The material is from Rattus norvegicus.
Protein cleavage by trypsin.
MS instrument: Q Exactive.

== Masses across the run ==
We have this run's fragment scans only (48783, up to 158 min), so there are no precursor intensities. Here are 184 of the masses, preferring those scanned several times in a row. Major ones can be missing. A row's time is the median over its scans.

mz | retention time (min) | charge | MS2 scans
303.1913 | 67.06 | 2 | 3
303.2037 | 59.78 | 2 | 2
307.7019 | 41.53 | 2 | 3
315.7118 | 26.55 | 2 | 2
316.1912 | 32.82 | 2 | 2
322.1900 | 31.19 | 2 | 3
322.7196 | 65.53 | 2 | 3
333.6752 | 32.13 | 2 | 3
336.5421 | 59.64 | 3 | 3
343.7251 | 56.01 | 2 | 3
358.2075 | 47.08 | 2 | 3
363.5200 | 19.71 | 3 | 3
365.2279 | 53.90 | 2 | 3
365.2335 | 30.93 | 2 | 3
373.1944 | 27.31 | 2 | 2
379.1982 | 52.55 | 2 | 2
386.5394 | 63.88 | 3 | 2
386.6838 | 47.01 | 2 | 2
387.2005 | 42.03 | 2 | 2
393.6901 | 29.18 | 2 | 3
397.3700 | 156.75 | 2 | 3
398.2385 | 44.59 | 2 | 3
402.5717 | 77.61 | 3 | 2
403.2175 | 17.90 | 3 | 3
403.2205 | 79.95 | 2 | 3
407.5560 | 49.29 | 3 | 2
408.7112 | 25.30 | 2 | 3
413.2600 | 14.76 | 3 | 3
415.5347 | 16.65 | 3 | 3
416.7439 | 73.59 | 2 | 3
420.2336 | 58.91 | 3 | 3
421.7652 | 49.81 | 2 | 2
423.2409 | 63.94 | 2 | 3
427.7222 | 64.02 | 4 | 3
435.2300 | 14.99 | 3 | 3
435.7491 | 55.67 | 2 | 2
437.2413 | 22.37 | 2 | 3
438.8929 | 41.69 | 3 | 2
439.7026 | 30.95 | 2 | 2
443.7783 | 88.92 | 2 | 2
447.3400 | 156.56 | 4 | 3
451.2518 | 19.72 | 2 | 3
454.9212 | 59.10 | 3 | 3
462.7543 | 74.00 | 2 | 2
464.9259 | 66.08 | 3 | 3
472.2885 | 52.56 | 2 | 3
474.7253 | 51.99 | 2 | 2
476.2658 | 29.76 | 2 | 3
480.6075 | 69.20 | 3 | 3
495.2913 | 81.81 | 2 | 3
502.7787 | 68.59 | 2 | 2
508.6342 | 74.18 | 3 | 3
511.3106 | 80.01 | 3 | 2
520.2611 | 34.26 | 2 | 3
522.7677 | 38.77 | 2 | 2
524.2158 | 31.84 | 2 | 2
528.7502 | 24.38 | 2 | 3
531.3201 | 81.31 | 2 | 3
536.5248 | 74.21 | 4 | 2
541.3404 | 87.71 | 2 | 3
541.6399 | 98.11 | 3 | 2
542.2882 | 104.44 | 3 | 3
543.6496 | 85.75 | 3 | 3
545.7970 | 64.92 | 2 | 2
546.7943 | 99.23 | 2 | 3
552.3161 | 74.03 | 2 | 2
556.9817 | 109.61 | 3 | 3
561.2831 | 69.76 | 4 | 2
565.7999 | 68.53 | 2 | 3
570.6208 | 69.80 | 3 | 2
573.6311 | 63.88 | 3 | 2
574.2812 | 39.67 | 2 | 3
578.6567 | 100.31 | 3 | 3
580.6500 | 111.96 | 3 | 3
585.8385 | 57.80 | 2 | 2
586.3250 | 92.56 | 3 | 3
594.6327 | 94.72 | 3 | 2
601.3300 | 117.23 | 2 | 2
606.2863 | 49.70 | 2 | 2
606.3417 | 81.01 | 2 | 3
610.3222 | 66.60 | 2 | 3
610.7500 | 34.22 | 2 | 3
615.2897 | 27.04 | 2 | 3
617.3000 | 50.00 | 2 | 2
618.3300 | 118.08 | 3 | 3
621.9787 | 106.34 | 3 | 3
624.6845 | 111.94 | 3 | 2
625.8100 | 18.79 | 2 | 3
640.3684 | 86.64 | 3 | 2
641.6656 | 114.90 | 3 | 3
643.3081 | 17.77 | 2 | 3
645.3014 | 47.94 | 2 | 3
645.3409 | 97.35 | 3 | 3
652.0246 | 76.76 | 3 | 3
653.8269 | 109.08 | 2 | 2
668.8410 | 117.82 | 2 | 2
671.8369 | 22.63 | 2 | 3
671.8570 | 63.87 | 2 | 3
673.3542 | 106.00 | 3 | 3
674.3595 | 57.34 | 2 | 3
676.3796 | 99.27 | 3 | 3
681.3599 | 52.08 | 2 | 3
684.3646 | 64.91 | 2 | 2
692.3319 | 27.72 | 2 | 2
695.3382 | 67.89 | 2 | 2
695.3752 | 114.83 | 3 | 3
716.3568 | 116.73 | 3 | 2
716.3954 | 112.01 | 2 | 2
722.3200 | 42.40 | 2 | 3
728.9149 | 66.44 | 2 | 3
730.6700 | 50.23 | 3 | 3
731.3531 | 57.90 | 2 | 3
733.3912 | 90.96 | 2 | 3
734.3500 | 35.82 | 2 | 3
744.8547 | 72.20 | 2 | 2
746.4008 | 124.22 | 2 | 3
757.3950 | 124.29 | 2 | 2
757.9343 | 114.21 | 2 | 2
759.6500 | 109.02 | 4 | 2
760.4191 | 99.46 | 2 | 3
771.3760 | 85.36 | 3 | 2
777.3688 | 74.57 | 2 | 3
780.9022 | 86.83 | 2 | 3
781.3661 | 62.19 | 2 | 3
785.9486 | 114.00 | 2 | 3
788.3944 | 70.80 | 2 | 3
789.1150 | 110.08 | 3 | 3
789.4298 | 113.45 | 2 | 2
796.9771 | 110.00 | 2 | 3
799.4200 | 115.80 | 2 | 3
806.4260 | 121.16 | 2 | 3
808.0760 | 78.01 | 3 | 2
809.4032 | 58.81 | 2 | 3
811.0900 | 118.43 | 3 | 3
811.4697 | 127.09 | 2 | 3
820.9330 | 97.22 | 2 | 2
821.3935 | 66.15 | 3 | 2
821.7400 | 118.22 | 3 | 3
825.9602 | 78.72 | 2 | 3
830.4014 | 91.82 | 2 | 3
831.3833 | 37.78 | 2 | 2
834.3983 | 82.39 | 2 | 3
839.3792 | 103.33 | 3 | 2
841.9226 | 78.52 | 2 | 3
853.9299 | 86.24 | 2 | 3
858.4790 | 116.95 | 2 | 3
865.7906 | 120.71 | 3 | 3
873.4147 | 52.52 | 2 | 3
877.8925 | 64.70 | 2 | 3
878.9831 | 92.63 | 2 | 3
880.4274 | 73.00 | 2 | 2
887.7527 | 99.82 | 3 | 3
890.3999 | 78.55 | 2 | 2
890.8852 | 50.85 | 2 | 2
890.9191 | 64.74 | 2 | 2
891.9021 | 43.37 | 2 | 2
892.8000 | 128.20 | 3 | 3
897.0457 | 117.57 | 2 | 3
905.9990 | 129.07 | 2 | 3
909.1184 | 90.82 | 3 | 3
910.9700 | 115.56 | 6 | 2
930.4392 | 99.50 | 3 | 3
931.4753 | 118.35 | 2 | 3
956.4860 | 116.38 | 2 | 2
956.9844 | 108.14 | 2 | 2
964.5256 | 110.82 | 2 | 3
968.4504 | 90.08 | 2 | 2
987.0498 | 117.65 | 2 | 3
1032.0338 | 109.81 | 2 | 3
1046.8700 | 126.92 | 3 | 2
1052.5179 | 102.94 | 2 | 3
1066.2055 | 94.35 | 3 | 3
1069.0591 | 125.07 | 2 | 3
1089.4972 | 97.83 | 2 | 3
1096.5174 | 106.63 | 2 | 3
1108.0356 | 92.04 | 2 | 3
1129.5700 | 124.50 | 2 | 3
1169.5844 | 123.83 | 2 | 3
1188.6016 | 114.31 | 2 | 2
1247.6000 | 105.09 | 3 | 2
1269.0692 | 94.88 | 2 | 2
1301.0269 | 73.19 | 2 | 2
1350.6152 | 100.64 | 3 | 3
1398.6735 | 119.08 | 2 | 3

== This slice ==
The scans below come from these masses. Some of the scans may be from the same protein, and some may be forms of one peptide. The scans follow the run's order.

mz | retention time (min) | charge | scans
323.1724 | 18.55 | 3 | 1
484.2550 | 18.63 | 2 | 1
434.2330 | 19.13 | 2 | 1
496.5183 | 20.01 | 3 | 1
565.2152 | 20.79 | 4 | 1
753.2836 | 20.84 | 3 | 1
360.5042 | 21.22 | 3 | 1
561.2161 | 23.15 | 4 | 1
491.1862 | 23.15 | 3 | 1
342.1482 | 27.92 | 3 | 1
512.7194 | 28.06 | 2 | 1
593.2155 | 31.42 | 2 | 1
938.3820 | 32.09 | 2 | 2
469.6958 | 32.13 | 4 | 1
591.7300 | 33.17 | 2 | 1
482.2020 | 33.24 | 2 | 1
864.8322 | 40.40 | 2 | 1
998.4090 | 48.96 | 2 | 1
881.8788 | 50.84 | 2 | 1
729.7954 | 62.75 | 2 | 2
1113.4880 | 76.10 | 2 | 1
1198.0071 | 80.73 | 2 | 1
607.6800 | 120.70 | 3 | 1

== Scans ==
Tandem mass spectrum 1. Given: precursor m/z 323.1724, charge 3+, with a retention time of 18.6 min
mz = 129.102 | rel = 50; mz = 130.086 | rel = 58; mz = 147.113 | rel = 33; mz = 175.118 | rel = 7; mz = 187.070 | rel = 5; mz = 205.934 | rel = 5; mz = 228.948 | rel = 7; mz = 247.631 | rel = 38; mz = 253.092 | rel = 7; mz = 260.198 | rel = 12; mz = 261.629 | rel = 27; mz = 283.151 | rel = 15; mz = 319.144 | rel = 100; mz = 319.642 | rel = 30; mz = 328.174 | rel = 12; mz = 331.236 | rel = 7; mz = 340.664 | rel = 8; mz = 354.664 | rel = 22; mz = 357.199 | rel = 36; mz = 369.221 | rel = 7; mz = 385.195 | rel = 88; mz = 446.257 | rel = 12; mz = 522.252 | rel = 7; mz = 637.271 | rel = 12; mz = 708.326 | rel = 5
Top hit: RGGGGHDALK, 0.99
Annotation: y1-18 at 129.102, y1-17 at 130.086, y1 at 147.113, internal DA at 187.070, internal HD at 253.092, y2 at 260.198, b6(2+) at 261.629, b7(2+) at 319.144, b4 at 328.174, y3 at 331.236, b8(2+) at 354.664, a5 at 357.199, b5 at 385.195, y4 at 446.257, b6 at 522.252, b7 at 637.271, b8 at 708.326

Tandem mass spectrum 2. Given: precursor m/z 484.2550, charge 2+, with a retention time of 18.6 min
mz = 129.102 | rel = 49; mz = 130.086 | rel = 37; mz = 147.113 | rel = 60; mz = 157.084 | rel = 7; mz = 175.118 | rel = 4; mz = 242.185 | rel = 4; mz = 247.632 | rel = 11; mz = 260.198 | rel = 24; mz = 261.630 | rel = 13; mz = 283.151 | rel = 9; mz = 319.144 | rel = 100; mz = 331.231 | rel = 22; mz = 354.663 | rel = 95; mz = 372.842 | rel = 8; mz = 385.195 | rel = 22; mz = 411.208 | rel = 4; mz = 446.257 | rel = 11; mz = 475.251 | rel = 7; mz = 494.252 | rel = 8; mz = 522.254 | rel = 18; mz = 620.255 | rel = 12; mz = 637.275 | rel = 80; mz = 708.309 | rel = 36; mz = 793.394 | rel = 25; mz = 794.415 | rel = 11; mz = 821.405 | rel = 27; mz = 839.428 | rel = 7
The same neutral mass as scan 1, in a different charge state and at about the same time. Recurring here: scan 1's b7, b7(2+), b8, b8(2+), y1, y2, y3 and y4.
Top hit: RGGGGHDALK, 0.99
Annotation: y1-18 at 129.102, y1-17 at 130.086, y1 at 147.113, y2-18 at 242.185, y2 at 260.198, b6(2+) at 261.630, b7(2+) at 319.144, y3 at 331.231, b8(2+) at 354.663, b5 at 385.195, b9(2+) at 411.208, y4 at 446.257, precursor-18(2+) at 475.251, b6 at 522.254, b7-17 at 620.255, b7 at 637.275, b8 at 708.309, y9-18 at 793.394, b9 at 821.405

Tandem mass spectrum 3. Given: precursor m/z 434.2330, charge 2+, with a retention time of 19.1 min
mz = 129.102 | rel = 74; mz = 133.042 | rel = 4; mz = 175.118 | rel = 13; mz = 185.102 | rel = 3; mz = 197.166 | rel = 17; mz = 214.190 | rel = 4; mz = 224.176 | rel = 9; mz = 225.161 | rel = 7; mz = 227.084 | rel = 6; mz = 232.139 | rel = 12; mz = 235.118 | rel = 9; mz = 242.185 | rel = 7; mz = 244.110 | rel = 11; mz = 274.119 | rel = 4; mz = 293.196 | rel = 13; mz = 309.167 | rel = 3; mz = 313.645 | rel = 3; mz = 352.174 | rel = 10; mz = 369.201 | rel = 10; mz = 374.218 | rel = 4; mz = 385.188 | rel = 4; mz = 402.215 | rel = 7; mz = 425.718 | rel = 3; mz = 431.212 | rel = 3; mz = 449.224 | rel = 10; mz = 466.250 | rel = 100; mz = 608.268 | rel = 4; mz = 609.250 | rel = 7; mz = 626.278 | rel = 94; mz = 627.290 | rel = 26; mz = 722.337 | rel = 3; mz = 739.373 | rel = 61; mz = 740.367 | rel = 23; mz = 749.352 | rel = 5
Top hit: KLC[Carbamidomethyl]PHGR, 0.99
Annotation: immonium C(cam) at 133.042, y1 at 175.118, a2 at 214.190, b2-18 at 224.176, b2-17 at 225.161, y2 at 232.139, internal PH at 235.118, b2 at 242.185, internal LC[Carbamidomethyl] at 274.119, y5(2+) at 313.645, y3-17 at 352.174, y3 at 369.201, a3 at 374.218, b3-17 at 385.188, b3 at 402.215, precursor-17(2+) at 425.718, y4-17 at 449.224, y4 at 466.250, y5-17 at 609.250, y5 at 626.278, y6-17 at 722.337

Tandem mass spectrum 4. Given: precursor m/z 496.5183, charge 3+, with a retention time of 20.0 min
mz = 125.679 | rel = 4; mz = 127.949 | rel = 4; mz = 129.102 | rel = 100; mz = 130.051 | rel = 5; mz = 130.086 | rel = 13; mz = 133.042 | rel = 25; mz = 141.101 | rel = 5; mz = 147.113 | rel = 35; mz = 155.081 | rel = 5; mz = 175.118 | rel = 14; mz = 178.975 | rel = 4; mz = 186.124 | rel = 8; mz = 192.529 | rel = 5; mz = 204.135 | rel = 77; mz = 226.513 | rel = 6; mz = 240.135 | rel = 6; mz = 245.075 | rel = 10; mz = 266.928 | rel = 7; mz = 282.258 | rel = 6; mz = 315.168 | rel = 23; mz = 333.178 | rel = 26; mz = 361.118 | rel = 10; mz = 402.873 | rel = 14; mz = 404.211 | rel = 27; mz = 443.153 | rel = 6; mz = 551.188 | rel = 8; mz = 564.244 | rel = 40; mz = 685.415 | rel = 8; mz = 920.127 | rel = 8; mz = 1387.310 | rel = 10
Top hit: M[Oxidation]C[Carbamidomethyl]KDEDEC[Carbamidomethyl]AEGK, 0.99
Annotation: y1-18 at 129.102, y1-17 at 130.086, immonium C(cam) at 133.042, y1 at 147.113, y2-18 at 186.124, y2 at 204.135, internal DE at 245.075, y3-18 at 315.168, y3 at 333.178, internal EC[Carbamidomethyl]A at 361.118, y4 at 404.211, b4 at 551.188, y5 at 564.244

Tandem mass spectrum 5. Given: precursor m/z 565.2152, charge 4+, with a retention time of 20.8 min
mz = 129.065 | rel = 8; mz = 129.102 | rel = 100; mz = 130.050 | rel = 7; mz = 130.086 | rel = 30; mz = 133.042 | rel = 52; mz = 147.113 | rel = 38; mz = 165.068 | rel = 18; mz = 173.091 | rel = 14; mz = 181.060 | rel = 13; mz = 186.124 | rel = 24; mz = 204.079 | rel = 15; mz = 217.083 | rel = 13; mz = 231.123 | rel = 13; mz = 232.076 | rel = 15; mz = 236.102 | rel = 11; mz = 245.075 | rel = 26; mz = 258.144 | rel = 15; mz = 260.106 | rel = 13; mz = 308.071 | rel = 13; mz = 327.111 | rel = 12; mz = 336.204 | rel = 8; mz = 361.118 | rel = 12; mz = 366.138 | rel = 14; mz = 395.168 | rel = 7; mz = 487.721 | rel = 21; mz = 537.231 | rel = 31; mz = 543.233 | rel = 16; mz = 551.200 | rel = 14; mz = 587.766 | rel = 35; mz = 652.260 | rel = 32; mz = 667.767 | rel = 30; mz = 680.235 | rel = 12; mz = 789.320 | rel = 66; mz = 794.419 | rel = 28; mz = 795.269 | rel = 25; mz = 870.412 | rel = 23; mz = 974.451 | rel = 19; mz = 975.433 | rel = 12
Relative to scan 4, the neutral mass is about 770.30 Da heavier. Shared peaks include scan 4's b4 and y1. Moved by the same mass: scan 4's y2 to 974.451 (y8 here).
Top hit: M[Oxidation]C[Carbamidomethyl]KDEDEC[Carbamidomethyl]AEGKHDC[Carbamidomethyl]TEK, 0.99
Annotation: y1-18 at 129.102, y1-17 at 130.086, immonium C(cam) at 133.042, y1 at 147.113, internal GK at 186.124, internal C[Carbamidomethyl]A-28 at 204.079, internal DE-28 at 217.083, internal C[Carbamidomethyl]A at 232.076, internal DE at 245.075, y2-18 at 258.144, b2 at 308.071, internal EC[Carbamidomethyl]A at 361.118, y6(2+) at 395.168, y8(2+) at 487.721, y4 at 537.231, y9-18(2+) at 543.233, b4 at 551.200, y10(2+) at 587.766, y5 at 652.260, y11(2+) at 667.767, b5 at 680.235, y6 at 789.320, b6 at 795.269, y8 at 974.451

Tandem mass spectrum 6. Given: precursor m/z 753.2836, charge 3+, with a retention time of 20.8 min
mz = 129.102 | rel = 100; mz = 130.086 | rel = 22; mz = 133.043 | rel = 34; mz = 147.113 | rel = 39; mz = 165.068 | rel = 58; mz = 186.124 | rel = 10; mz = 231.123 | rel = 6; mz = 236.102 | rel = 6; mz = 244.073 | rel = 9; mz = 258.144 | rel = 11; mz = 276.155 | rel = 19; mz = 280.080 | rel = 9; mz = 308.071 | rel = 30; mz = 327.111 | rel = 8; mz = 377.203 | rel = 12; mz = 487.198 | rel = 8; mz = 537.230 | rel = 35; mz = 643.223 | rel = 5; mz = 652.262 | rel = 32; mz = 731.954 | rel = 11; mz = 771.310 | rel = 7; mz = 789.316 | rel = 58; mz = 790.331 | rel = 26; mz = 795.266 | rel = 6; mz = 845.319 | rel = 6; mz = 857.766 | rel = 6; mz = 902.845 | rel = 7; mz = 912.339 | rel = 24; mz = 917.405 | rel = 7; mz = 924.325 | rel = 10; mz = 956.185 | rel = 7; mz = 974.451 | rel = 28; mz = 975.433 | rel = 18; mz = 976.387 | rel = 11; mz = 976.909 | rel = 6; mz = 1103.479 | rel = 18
The same neutral mass as scan 5, at another charge and at about the same time. Recurring here: scan 5's b2, b6, y1, y4, y5, y6 and y8.
Top hit: M[Oxidation]C[Carbamidomethyl]KDEDEC[Carbamidomethyl]AEGKHDC[Carbamidomethyl]TEK, 0.99
Annotation: y1-18 at 129.102, y1-17 at 130.086, immonium C(cam) at 133.043, y1 at 147.113, internal GK at 186.124, b2-64 at 244.073, y2-18 at 258.144, y2 at 276.155, a2 at 280.080, b2 at 308.071, y3 at 377.203, b4-64 at 487.198, y4 at 537.230, y5 at 652.262, precursor-64(3+) at 731.954, y6-18 at 771.310, y6 at 789.316, b6 at 795.266, y14-18(2+) at 845.319, y15-18(2+) at 902.845, y7 at 917.405, b7 at 924.325, y8 at 974.451, y9 at 1103.479

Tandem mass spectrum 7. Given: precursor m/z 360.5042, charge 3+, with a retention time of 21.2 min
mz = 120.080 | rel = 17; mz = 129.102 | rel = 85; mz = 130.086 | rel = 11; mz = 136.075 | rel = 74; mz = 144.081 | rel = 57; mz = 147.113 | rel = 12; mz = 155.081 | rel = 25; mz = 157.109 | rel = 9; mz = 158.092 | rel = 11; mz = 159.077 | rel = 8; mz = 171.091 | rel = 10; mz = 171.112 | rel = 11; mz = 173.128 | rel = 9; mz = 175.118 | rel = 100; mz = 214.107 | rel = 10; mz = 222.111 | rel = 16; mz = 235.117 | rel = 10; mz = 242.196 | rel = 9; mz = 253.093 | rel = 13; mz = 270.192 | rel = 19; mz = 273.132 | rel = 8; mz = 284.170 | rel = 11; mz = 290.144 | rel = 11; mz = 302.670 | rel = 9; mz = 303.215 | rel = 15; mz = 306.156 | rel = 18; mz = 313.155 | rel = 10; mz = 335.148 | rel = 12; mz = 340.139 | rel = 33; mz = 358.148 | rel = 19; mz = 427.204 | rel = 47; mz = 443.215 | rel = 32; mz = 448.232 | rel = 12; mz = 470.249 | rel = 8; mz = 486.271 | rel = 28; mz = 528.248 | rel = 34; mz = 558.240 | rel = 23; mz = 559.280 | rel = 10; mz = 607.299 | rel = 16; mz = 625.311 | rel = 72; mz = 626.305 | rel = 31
Top hit: PGYHPTHDR, 0.99
Annotation: immonium Y at 136.075, b2 at 155.081, y1-18 at 157.109, y1-17 at 158.092, y1 at 175.118, y3(2+) at 214.107, internal HP at 235.117, internal HD at 253.093, y2 at 290.144, y5(2+) at 313.155, internal GYH at 358.148, y3 at 427.204, y4 at 528.248, y5-18 at 607.299, y5 at 625.311

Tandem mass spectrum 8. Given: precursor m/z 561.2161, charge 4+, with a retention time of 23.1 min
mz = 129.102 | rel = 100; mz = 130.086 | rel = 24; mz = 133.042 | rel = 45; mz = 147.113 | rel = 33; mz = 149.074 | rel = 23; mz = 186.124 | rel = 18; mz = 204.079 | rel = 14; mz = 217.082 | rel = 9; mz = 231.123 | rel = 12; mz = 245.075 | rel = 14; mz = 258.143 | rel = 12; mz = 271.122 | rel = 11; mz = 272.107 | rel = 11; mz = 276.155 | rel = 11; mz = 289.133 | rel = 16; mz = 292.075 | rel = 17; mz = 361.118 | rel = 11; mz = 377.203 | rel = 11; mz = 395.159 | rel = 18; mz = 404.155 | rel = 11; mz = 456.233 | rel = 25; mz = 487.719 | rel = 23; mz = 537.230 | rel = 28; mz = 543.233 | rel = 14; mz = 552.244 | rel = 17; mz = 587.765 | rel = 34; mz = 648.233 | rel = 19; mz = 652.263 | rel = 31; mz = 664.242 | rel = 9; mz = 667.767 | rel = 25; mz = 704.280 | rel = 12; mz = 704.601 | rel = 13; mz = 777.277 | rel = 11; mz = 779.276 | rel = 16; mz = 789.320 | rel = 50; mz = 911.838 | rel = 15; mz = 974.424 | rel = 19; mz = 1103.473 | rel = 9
Compared with scan 6, the neutral mass is about 15.99 Da lighter. The peaks in common include that scan's y1, y2, y3, y4, y5, y6 and y9. Moved by the same mass: that scan's b2 to 292.075, b6 to 779.276.
Top hit: MC[Carbamidomethyl]KDEDEC[Carbamidomethyl]AEGKHDC[Carbamidomethyl]TEK, 0.99
Annotation: y1-18 at 129.102, y1-17 at 130.086, immonium C(cam) at 133.042, y1 at 147.113, internal GK at 186.124, internal DE-28 at 217.082, internal DE at 245.075, y2-18 at 258.143, y2 at 276.155, internal C[Carbamidomethyl]K at 289.133, b2 at 292.075, internal EC[Carbamidomethyl]A at 361.118, y3 at 377.203, y6(2+) at 395.159, y8(2+) at 487.719, y4 at 537.230, y9-18(2+) at 543.233, y9(2+) at 552.244, y10(2+) at 587.765, y5 at 652.263, b5 at 664.242, y11(2+) at 667.767, y17(3+) at 704.280, b6 at 779.276, y6 at 789.320, y15(2+) at 911.838, y8 at 974.424, y9 at 1103.473

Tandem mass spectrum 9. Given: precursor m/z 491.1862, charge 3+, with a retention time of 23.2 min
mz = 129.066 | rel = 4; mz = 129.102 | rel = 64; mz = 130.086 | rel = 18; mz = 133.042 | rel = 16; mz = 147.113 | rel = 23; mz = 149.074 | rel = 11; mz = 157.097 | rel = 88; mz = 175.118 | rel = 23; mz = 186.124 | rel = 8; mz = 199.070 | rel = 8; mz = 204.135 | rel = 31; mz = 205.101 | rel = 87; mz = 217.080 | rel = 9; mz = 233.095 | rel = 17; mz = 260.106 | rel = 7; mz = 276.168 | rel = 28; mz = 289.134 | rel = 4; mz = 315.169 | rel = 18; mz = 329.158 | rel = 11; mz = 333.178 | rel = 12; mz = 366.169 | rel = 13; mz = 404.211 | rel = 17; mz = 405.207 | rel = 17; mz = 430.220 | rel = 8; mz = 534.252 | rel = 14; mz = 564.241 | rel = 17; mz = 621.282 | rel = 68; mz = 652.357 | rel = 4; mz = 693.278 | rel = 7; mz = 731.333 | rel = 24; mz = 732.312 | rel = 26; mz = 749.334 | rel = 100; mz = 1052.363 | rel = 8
Compared with scan 4, the neutral mass is about 16.00 Da lighter. The peaks in common include scan 4's y1, y2, y3, y4 and y5.
Top hit: MC[Carbamidomethyl]KDEDEC[Carbamidomethyl]AEGK, 0.99
Annotation: y1-18 at 129.102, y1-17 at 130.086, immonium C(cam) at 133.042, y1 at 147.113, y2-18 at 186.124, y2 at 204.135, y3-18 at 315.169, y3 at 333.178, y4 at 404.211, y5 at 564.241, y6 at 693.278, y9 at 1052.363
Another precursor seems to contribute: TMQSEETR/2 at m/z 491.22, with y1 at 175.118, b2 at 233.095, y3 at 405.207, y4 at 534.252, y5 at 621.282, y6 at 749.334

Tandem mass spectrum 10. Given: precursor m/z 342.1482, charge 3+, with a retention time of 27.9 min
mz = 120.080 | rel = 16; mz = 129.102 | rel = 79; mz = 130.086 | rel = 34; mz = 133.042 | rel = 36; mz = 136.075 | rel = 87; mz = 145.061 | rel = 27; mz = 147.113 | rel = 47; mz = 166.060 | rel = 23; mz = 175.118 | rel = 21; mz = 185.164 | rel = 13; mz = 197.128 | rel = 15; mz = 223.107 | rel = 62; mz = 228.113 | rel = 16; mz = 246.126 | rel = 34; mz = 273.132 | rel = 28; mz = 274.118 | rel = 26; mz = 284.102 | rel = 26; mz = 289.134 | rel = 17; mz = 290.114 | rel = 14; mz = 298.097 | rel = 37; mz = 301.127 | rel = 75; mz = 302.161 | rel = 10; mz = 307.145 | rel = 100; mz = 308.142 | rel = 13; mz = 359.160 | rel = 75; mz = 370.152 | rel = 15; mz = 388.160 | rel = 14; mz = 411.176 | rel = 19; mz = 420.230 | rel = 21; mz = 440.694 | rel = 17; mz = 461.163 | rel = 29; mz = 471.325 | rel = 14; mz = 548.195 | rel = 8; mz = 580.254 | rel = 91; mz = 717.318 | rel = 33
Top hit: GSYHC[Carbamidomethyl]IC[Carbamidomethyl]K, 0.99
Annotation: y1-18 at 129.102, y1-17 at 130.086, immonium C(cam) at 133.042, immonium Y at 136.075, b2 at 145.061, y1 at 147.113, internal YH-28 at 273.132, y2-18 at 289.134, b3-18 at 290.114, internal HC[Carbamidomethyl] at 298.097, internal YH at 301.127, y2 at 307.145, y5(2+) at 359.160, internal SYH-18 at 370.152, internal SYH at 388.160, y3 at 420.230, y6(2+) at 440.694, internal YHC[Carbamidomethyl] at 461.163, internal SYHC[Carbamidomethyl] at 548.195, y4 at 580.254, y5 at 717.318

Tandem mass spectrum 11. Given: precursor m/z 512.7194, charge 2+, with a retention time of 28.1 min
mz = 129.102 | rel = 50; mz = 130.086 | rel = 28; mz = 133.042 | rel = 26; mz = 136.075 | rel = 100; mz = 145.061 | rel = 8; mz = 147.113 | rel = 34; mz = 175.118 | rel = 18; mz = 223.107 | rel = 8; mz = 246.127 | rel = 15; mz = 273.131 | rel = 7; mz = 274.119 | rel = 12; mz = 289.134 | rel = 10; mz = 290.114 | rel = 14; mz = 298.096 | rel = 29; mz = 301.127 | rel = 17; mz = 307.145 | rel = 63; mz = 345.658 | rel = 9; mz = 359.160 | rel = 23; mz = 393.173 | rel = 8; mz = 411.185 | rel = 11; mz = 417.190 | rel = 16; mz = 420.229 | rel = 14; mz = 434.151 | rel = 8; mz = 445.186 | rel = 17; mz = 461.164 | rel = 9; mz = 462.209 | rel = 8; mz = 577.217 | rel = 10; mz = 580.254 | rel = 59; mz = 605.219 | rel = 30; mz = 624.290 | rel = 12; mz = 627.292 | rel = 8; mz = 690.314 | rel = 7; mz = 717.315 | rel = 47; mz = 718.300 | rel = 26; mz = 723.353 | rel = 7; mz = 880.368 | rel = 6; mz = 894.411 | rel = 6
The same neutral mass as scan 10, at another charge and at about the same time. Recurring here: scan 10's b2, y1, y2, y3, y4, y5 and y5(2+).
Top hit: GSYHC[Carbamidomethyl]IC[Carbamidomethyl]K, 0.99
Annotation: y1-18 at 129.102, y1-17 at 130.086, immonium C(cam) at 133.042, immonium Y at 136.075, b2 at 145.061, y1 at 147.113, y2-18 at 289.134, b3-18 at 290.114, internal HC[Carbamidomethyl] at 298.096, internal YH at 301.127, y2 at 307.145, y5(2+) at 359.160, a4 at 417.190, y3 at 420.229, internal C[Carbamidomethyl]IC[Carbamidomethyl] at 434.151, b4 at 445.186, internal YHC[Carbamidomethyl] at 461.164, a5 at 577.217, y4 at 580.254, b5 at 605.219, y5 at 717.315, b6 at 718.300, y6 at 880.368

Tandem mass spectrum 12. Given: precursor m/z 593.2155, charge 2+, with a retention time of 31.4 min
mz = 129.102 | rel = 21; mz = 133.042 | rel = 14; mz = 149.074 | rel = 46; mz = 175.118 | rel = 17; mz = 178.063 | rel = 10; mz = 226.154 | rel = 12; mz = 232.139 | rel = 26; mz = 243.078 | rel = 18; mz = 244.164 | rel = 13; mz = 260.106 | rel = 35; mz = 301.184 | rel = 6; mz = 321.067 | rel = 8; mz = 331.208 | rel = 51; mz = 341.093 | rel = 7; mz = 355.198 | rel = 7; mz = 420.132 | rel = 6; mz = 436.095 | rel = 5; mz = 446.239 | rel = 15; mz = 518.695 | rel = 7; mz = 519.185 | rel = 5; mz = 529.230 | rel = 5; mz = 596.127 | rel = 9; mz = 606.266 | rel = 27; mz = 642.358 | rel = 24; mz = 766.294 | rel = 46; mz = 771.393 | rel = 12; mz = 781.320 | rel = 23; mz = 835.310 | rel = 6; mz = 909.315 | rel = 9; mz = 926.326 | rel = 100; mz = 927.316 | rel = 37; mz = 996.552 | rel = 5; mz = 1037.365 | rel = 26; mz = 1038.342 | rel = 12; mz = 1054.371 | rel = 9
Top hit: MQC[Carbamidomethyl]C[Carbamidomethyl]C[Carbamidomethyl]DVGR, 0.99
Annotation: immonium C(cam) at 133.042, y1 at 175.118, y2 at 232.139, b2-17 at 243.078, b2 at 260.106, internal C[Carbamidomethyl]C[Carbamidomethyl] at 321.067, y3 at 331.208, b3 at 420.132, internal C[Carbamidomethyl]C[Carbamidomethyl]D at 436.095, y4 at 446.239, y8-18(2+) at 518.695, y8-17(2+) at 519.185, internal C[Carbamidomethyl]C[Carbamidomethyl]C[Carbamidomethyl]D at 596.127, y5 at 606.266, y6 at 766.294, y7 at 926.326, y8-17 at 1037.365, y8 at 1054.371

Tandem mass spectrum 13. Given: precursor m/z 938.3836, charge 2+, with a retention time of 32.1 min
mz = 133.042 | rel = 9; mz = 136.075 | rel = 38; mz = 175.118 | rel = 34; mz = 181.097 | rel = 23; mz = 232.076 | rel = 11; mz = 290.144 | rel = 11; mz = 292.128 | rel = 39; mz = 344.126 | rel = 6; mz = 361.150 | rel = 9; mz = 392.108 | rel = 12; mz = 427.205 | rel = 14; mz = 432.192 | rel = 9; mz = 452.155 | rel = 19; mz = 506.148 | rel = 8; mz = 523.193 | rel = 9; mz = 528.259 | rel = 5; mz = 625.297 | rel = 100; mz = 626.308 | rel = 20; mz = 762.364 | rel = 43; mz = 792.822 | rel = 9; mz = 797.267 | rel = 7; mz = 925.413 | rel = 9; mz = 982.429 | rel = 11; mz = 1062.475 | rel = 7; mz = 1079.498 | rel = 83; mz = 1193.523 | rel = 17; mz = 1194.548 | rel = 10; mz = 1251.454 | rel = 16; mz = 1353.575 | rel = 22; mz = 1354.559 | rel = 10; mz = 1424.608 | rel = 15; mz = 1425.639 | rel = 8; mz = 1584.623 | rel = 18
Relative to scan 7, this peptide measures about 796.26 Da heavier. The peaks in common include scan 7's y1, y2, y3, y4 and y5.
Top hit: YQC[Carbamidomethyl]AC[Carbamidomethyl]NPGYHPTHDR, 0.99
Annotation: immonium C(cam) at 133.042, immonium Y at 136.075, y1 at 175.118, internal C[Carbamidomethyl]A at 232.076, y2 at 290.144, b2 at 292.128, y3 at 427.205, b3 at 452.155, internal C[Carbamidomethyl]AC[Carbamidomethyl]N at 506.148, b4 at 523.193, y4 at 528.259, y5 at 625.297, y6 at 762.364, y13(2+) at 792.822, b6 at 797.267, y7 at 925.413, y9-17 at 1062.475, y9 at 1079.498, y10 at 1193.523, b10 at 1251.454, y11 at 1353.575, y12 at 1424.608, y13 at 1584.623

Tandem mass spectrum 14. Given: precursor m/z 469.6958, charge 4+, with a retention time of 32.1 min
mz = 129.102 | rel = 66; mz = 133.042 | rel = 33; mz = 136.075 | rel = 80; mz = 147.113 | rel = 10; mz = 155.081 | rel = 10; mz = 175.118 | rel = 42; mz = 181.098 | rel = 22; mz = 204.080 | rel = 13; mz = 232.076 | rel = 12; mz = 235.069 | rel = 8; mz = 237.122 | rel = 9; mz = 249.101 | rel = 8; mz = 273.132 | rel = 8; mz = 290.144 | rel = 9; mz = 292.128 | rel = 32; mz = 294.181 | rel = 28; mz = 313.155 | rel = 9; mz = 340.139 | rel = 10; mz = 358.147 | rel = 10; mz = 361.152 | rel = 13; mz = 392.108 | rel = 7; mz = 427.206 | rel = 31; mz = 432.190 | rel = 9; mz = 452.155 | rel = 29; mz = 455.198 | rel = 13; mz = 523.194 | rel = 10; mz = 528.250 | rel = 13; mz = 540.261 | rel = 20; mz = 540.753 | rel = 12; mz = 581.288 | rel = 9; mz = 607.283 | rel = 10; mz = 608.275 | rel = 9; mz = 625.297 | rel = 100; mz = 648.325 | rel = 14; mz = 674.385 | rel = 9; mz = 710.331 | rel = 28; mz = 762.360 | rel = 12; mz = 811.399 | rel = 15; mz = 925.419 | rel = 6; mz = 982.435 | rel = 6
Same neutral mass as scan 13, in a different charge state and at about the same time. The peaks in common include that scan's b4, y1, y2, y3, y4, y5, y6 and y7.
Top hit: YQC[Carbamidomethyl]AC[Carbamidomethyl]NPGYHPTHDR, 0.99
Annotation: immonium C(cam) at 133.042, immonium Y at 136.075, internal PG at 155.081, y1 at 175.118, internal C[Carbamidomethyl]A-28 at 204.080, internal C[Carbamidomethyl]A at 232.076, y2 at 290.144, b2 at 292.128, y5(2+) at 313.155, internal GYH at 358.147, y3 at 427.206, b3 at 452.155, internal PGYH at 455.198, b4 at 523.194, y4 at 528.250, y5-17 at 608.275, y5 at 625.297, y6 at 762.360, y7 at 925.419, y8 at 982.435

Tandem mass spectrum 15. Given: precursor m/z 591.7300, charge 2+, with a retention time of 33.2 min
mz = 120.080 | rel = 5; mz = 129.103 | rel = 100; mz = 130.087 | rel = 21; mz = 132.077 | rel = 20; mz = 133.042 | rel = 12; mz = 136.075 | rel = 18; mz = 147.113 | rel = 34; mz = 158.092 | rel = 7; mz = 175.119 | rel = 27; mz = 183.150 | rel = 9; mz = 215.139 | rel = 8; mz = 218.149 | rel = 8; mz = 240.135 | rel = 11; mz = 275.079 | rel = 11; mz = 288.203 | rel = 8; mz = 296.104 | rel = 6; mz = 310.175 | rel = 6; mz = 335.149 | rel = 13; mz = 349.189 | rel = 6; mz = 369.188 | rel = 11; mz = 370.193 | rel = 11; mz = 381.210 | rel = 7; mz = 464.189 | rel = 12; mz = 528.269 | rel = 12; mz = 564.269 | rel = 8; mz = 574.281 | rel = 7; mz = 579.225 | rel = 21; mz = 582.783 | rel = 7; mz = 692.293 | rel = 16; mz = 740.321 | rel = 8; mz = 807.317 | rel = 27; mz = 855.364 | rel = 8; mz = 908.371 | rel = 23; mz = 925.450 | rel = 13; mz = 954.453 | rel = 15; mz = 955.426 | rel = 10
Top hit: NC[Carbamidomethyl]TDIDEC[Carbamidomethyl]R, 0.99
Annotation: immonium C(cam) at 133.042, y1-17 at 158.092, y1 at 175.119, b2 at 275.079, y2 at 335.149, y3 at 464.189, y4 at 579.225, y5 at 692.293, y6 at 807.317, y7 at 908.371

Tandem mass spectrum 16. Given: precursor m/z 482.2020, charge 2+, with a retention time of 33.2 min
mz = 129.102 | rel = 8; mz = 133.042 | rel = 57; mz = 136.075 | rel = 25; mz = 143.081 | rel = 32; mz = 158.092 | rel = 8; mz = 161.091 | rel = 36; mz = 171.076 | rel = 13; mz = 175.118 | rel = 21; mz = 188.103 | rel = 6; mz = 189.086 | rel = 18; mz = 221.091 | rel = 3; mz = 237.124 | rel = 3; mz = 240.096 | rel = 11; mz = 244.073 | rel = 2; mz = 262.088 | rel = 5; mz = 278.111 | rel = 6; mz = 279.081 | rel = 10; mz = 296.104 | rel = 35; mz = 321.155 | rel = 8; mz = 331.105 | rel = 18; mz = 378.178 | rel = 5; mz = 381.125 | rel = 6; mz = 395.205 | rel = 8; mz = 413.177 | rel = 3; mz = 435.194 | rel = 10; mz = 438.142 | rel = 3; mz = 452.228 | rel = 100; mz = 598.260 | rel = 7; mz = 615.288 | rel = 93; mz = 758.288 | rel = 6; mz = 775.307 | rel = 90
Top hit: STC[Carbamidomethyl]YGGYR, 0.99
Annotation: immonium C(cam) at 133.042, immonium Y at 136.075, y1-17 at 158.092, a2 at 161.091, b2-18 at 171.076, y1 at 175.118, b2 at 189.086, internal YG at 221.091, internal TC[Carbamidomethyl]-18 at 244.073, internal TC[Carbamidomethyl] at 262.088, internal YGG at 278.111, y2-17 at 321.155, b3-18 at 331.105, y3-17 at 378.178, y3 at 395.205, y4-17 at 435.194, internal C[Carbamidomethyl]YGG at 438.142, y4 at 452.228, y5-17 at 598.260, y5 at 615.288, y6-17 at 758.288, y6 at 775.307

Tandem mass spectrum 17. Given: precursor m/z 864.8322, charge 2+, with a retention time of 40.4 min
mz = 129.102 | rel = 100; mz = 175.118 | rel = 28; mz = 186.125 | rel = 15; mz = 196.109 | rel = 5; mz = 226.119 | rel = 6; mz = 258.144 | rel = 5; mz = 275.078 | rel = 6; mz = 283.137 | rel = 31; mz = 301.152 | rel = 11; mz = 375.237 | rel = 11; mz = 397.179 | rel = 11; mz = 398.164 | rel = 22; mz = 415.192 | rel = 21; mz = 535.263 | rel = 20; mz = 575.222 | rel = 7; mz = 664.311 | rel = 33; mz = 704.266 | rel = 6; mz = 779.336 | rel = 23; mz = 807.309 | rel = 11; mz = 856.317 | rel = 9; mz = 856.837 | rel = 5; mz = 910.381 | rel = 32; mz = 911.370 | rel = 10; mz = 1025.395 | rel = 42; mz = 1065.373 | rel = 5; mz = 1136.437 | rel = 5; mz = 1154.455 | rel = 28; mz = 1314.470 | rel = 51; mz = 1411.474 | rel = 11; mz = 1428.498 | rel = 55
Top hit: DGKNC[Carbamidomethyl]EDMDEC[Carbamidomethyl]SIR, 0.99
Annotation: y1 at 175.118, internal GK at 186.125, internal NC[Carbamidomethyl] at 275.078, b3-18 at 283.137, b3 at 301.152, y3 at 375.237, b4-18 at 397.179, b4-17 at 398.164, b4 at 415.192, y4 at 535.263, b5 at 575.222, y5 at 664.311, b6 at 704.266, y6 at 779.336, y13(2+) at 807.309, precursor-17(2+) at 856.317, y7 at 910.381, y8 at 1025.395, b9 at 1065.373, y9-18 at 1136.437, y9 at 1154.455, y10 at 1314.470, y11-17 at 1411.474, y11 at 1428.498

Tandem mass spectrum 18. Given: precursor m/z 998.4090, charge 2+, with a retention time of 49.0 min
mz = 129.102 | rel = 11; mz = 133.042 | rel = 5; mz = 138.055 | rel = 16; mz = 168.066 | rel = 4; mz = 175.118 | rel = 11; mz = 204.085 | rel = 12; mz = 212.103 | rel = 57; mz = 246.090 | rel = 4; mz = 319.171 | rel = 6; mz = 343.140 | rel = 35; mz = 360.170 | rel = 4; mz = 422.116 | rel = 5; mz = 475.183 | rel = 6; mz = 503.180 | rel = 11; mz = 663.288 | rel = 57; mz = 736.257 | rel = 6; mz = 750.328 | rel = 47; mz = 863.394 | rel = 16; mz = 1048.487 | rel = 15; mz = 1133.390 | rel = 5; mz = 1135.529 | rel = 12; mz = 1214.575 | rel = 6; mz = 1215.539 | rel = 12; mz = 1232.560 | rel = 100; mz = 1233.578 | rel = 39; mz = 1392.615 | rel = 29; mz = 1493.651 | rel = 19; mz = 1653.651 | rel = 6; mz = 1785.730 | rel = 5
Top hit: PNMC[Carbamidomethyl]TC[Carbamidomethyl]PSGQISPSC[Carbamidomethyl]GSR, 0.99
Annotation: immonium C(cam) at 133.042, y1 at 175.118, b2 at 212.103, internal NM at 246.090, y3 at 319.171, b3 at 343.140, internal C[Carbamidomethyl]TC[Carbamidomethyl] at 422.116, a4 at 475.183, b4 at 503.180, y6 at 663.288, y7 at 750.328, y8 at 863.394, y10 at 1048.487, y11 at 1135.529, y12-18 at 1214.575, y12-17 at 1215.539, y12 at 1232.560, y13 at 1392.615, y14 at 1493.651, y15 at 1653.651

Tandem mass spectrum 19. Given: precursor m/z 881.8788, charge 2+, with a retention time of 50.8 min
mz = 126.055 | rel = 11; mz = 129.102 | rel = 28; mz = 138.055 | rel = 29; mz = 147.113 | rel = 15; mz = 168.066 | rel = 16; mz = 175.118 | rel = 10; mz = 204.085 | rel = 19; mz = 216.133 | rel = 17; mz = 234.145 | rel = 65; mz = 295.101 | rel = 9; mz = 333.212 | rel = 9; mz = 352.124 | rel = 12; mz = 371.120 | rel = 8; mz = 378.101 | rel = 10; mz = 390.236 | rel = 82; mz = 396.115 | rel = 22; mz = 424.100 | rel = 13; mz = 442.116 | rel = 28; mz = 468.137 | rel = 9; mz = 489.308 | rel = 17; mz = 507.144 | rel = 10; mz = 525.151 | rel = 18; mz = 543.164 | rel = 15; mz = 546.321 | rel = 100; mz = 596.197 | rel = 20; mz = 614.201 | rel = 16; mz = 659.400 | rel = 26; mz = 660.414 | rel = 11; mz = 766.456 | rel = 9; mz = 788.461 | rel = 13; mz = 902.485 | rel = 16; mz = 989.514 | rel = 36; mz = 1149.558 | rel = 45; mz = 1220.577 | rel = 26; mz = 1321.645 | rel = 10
Top hit: GDN[Ammonia-loss]GDTAC[Carbamidomethyl]SNEIGVGVSK, 0.70
Annotation: y1-18 at 129.102, y1 at 147.113, y2-18 at 216.133, y2 at 234.145, y3 at 333.212, internal N[Ammonia-loss]GDT at 371.120, y4 at 390.236, b5 at 442.116, y5 at 489.308, b6-18 at 525.151, b6 at 543.164, y6 at 546.321, b7-18 at 596.197, b7 at 614.201, y7 at 659.400, y8 at 788.461, y9 at 902.485, y10 at 989.514, y11 at 1149.558, y12 at 1220.577, y13 at 1321.645

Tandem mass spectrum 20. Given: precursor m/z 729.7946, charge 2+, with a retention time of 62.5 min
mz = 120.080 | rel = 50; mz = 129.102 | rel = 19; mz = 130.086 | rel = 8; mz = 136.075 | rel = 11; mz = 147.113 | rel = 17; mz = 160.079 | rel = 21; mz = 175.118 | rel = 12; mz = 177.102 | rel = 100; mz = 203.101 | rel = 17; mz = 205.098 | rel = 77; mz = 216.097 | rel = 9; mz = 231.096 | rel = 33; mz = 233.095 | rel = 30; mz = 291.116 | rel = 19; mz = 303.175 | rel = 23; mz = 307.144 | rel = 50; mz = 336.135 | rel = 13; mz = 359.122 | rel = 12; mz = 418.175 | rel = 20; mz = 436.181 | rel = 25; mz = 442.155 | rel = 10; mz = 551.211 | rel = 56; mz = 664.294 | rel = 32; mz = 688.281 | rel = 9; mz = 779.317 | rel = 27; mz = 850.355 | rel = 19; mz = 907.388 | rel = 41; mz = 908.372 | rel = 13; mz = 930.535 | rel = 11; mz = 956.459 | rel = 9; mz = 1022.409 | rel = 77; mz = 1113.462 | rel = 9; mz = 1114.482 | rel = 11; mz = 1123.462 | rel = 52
Top hit: GFMTN[Deamidated]GADIDEC[Carbamidomethyl]K, 0.98
Annotation: immonium F at 120.080, y1-18 at 129.102, y1-17 at 130.086, y1 at 147.113, a2 at 177.102, b2 at 205.098, internal MT at 233.095, y2 at 307.144, b3 at 336.135, y3-18 at 418.175, y3 at 436.181, y4 at 551.211, y5 at 664.294, y6 at 779.317, y7 at 850.355, y8 at 907.388, b9 at 908.372, y9 at 1022.409, y10 at 1123.462

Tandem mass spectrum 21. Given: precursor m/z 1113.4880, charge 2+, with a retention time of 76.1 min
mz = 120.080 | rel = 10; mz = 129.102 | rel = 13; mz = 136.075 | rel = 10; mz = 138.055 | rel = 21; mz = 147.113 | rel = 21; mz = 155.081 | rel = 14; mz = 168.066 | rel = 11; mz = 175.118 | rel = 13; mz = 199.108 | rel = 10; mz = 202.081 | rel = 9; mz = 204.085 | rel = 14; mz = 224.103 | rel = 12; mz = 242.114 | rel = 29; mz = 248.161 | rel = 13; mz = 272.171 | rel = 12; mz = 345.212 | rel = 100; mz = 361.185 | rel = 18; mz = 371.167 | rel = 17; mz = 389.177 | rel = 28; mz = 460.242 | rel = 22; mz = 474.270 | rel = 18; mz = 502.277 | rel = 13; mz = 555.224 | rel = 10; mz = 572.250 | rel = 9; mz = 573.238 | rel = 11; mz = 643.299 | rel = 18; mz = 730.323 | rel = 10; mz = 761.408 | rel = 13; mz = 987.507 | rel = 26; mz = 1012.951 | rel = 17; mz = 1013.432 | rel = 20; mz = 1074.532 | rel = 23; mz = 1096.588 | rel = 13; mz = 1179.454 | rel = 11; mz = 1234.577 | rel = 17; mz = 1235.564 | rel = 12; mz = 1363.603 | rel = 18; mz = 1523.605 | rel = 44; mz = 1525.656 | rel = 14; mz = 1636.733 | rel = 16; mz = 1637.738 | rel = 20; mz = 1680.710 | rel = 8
Top hit: NSPGSFIC[Carbamidomethyl]EC[Carbamidomethyl]SPESTLDPTK, 0.99
Annotation: immonium F at 120.080, y1-18 at 129.102, y1 at 147.113, internal PG at 155.081, internal PT at 199.108, b2 at 202.081, internal SPG-18 at 224.103, internal SPG at 242.114, y2 at 248.161, y3 at 345.212, y4 at 460.242, b6-18 at 572.250, b6-17 at 573.238, y7 at 761.408, y9 at 987.507, y18(2+) at 1012.951, y10 at 1074.532, y11 at 1234.577, y12 at 1363.603, y13 at 1523.605, y14 at 1636.733, y14+i at 1637.738

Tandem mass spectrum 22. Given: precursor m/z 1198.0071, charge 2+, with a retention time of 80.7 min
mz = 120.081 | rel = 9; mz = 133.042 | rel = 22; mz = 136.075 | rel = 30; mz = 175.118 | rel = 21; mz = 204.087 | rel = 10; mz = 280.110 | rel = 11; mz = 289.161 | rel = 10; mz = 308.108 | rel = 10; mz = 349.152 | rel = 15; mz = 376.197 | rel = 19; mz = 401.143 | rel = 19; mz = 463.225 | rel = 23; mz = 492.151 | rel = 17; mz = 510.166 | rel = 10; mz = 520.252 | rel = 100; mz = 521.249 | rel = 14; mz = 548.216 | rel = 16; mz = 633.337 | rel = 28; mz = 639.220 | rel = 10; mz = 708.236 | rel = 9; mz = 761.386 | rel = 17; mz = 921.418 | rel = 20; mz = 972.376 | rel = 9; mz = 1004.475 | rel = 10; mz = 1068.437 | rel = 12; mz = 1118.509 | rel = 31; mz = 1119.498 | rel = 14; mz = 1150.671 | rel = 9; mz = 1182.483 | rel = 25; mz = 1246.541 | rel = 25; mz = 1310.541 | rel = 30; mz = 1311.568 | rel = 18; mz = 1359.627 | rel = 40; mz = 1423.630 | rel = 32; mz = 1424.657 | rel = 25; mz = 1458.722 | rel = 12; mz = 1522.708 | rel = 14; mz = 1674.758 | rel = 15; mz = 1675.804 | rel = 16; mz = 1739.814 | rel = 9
Top hit: EGYC[Carbamidomethyl]FSEVLQNM[Oxidation]C[Carbamidomethyl]QIGSSNR, 0.99
Annotation: immonium F at 120.081, immonium C(cam) at 133.042, immonium Y at 136.075, y1 at 175.118, internal C[Carbamidomethyl]F-28 at 280.110, y2 at 289.161, internal C[Carbamidomethyl]F at 308.108, y3 at 376.197, y4 at 463.225, b4-18 at 492.151, b4 at 510.166, y5 at 520.252, y6 at 633.337, b5-18 at 639.220, y7 at 761.386, y8 at 921.418, b8 at 972.376, y9 at 1068.437, y10 at 1182.483, y11 at 1310.541, y12 at 1423.630, y13 at 1522.708

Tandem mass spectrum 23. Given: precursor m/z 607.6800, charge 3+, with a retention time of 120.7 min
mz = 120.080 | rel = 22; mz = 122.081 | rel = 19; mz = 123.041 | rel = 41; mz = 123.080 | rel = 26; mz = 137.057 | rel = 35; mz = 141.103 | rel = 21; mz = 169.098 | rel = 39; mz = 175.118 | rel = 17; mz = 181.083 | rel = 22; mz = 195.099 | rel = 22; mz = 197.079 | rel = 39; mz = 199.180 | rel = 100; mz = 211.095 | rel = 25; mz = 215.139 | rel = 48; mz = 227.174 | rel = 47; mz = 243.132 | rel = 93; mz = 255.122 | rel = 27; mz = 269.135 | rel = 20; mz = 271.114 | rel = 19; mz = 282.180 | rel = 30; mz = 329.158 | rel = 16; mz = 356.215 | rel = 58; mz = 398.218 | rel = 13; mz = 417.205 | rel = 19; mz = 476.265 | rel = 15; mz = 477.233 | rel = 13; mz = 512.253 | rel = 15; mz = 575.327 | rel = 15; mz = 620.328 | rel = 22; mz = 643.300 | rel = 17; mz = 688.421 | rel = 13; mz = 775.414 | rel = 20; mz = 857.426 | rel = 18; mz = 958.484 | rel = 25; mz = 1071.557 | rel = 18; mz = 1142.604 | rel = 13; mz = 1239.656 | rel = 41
Top hit: ILELLPALTTLMNHNK, 0.99
Annotation: a2 at 199.180, b2 at 227.174, internal LPA at 282.180, b3 at 356.215, y3 at 398.218, y4 at 512.253, y11(2+) at 620.328, y5 at 643.300, y7 at 857.426, y8 at 958.484, y9 at 1071.557, y10 at 1142.604, y11 at 1239.656

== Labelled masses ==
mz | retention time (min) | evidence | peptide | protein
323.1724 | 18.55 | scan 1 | RGGGGHDALK | Fbn1
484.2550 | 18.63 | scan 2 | RGGGGHDALK | Fbn1
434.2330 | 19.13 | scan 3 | KLC[Carbamidomethyl]PHGR | Fbn1
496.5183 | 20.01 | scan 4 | M[Oxidation]C[Carbamidomethyl]KDEDEC[Carbamidomethyl]AEGK | Fbn1
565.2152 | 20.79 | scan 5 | M[Oxidation]C[Carbamidomethyl]KDEDEC[Carbamidomethyl]AEGKHDC[Carbamidomethyl]TEK | Fbn1
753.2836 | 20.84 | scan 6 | M[Oxidation]C[Carbamidomethyl]KDEDEC[Carbamidomethyl]AEGKHDC[Carbamidomethyl]TEK | Fbn1
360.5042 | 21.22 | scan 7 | PGYHPTHDR | Fbn1
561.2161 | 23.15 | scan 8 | MC[Carbamidomethyl]KDEDEC[Carbamidomethyl]AEGKHDC[Carbamidomethyl]TEK | Fbn1
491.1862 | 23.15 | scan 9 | MC[Carbamidomethyl]KDEDEC[Carbamidomethyl]AEGK | Fbn1
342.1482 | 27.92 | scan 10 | GSYHC[Carbamidomethyl]IC[Carbamidomethyl]K | Fbn1
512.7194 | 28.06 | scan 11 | GSYHC[Carbamidomethyl]IC[Carbamidomethyl]K | Fbn1
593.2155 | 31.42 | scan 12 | MQC[Carbamidomethyl]C[Carbamidomethyl]C[Carbamidomethyl]DVGR | Fbn1
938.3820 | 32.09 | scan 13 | YQC[Carbamidomethyl]AC[Carbamidomethyl]NPGYHPTHDR | Fbn1
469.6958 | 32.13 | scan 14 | YQC[Carbamidomethyl]AC[Carbamidomethyl]NPGYHPTHDR | Fbn1
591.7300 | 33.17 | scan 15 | NC[Carbamidomethyl]TDIDEC[Carbamidomethyl]R | Fbn1
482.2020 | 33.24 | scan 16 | STC[Carbamidomethyl]YGGYR | Fbn1
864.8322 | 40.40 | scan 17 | DGKNC[Carbamidomethyl]EDMDEC[Carbamidomethyl]SIR | Fbn1
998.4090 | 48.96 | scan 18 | PNMC[Carbamidomethyl]TC[Carbamidomethyl]PSGQISPSC[Carbamidomethyl]GSR | Fbn1
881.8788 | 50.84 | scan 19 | GDN[Ammonia-loss]GDTAC[Carbamidomethyl]SNEIGVGVSK (uncertain) | Fbn1, if the peptide is right
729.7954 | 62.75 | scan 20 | GFMTN[Deamidated]GADIDEC[Carbamidomethyl]K | Fbn1
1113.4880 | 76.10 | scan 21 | NSPGSFIC[Carbamidomethyl]EC[Carbamidomethyl]SPESTLDPTK | Fbn1
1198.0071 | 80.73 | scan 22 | EGYC[Carbamidomethyl]FSEVLQNM[Oxidation]C[Carbamidomethyl]QIGSSNR | Fbn1
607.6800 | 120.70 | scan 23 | ILELLPALTTLMNHNK | Fbn1

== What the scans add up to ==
- Scans 1, 2, 3, 4, 5, 6, 7, 8, 9, 10, 11, 12, 13, 14, 15, 16, 17, 18, 20, 21, 22 and 23: 16 peptides of Fibrillin-1 (Fbn1, A6HPX0). These scans cover residues 45-54, 97-114, 356-364, 567-580, 660-667, 824-843, 1068-1076, 1179-1193, 2245-2262, 2337-2356, 2389-2408, 2424-2431 and 2778-2793 of its 2872 residues. Scan 19 may belong here too.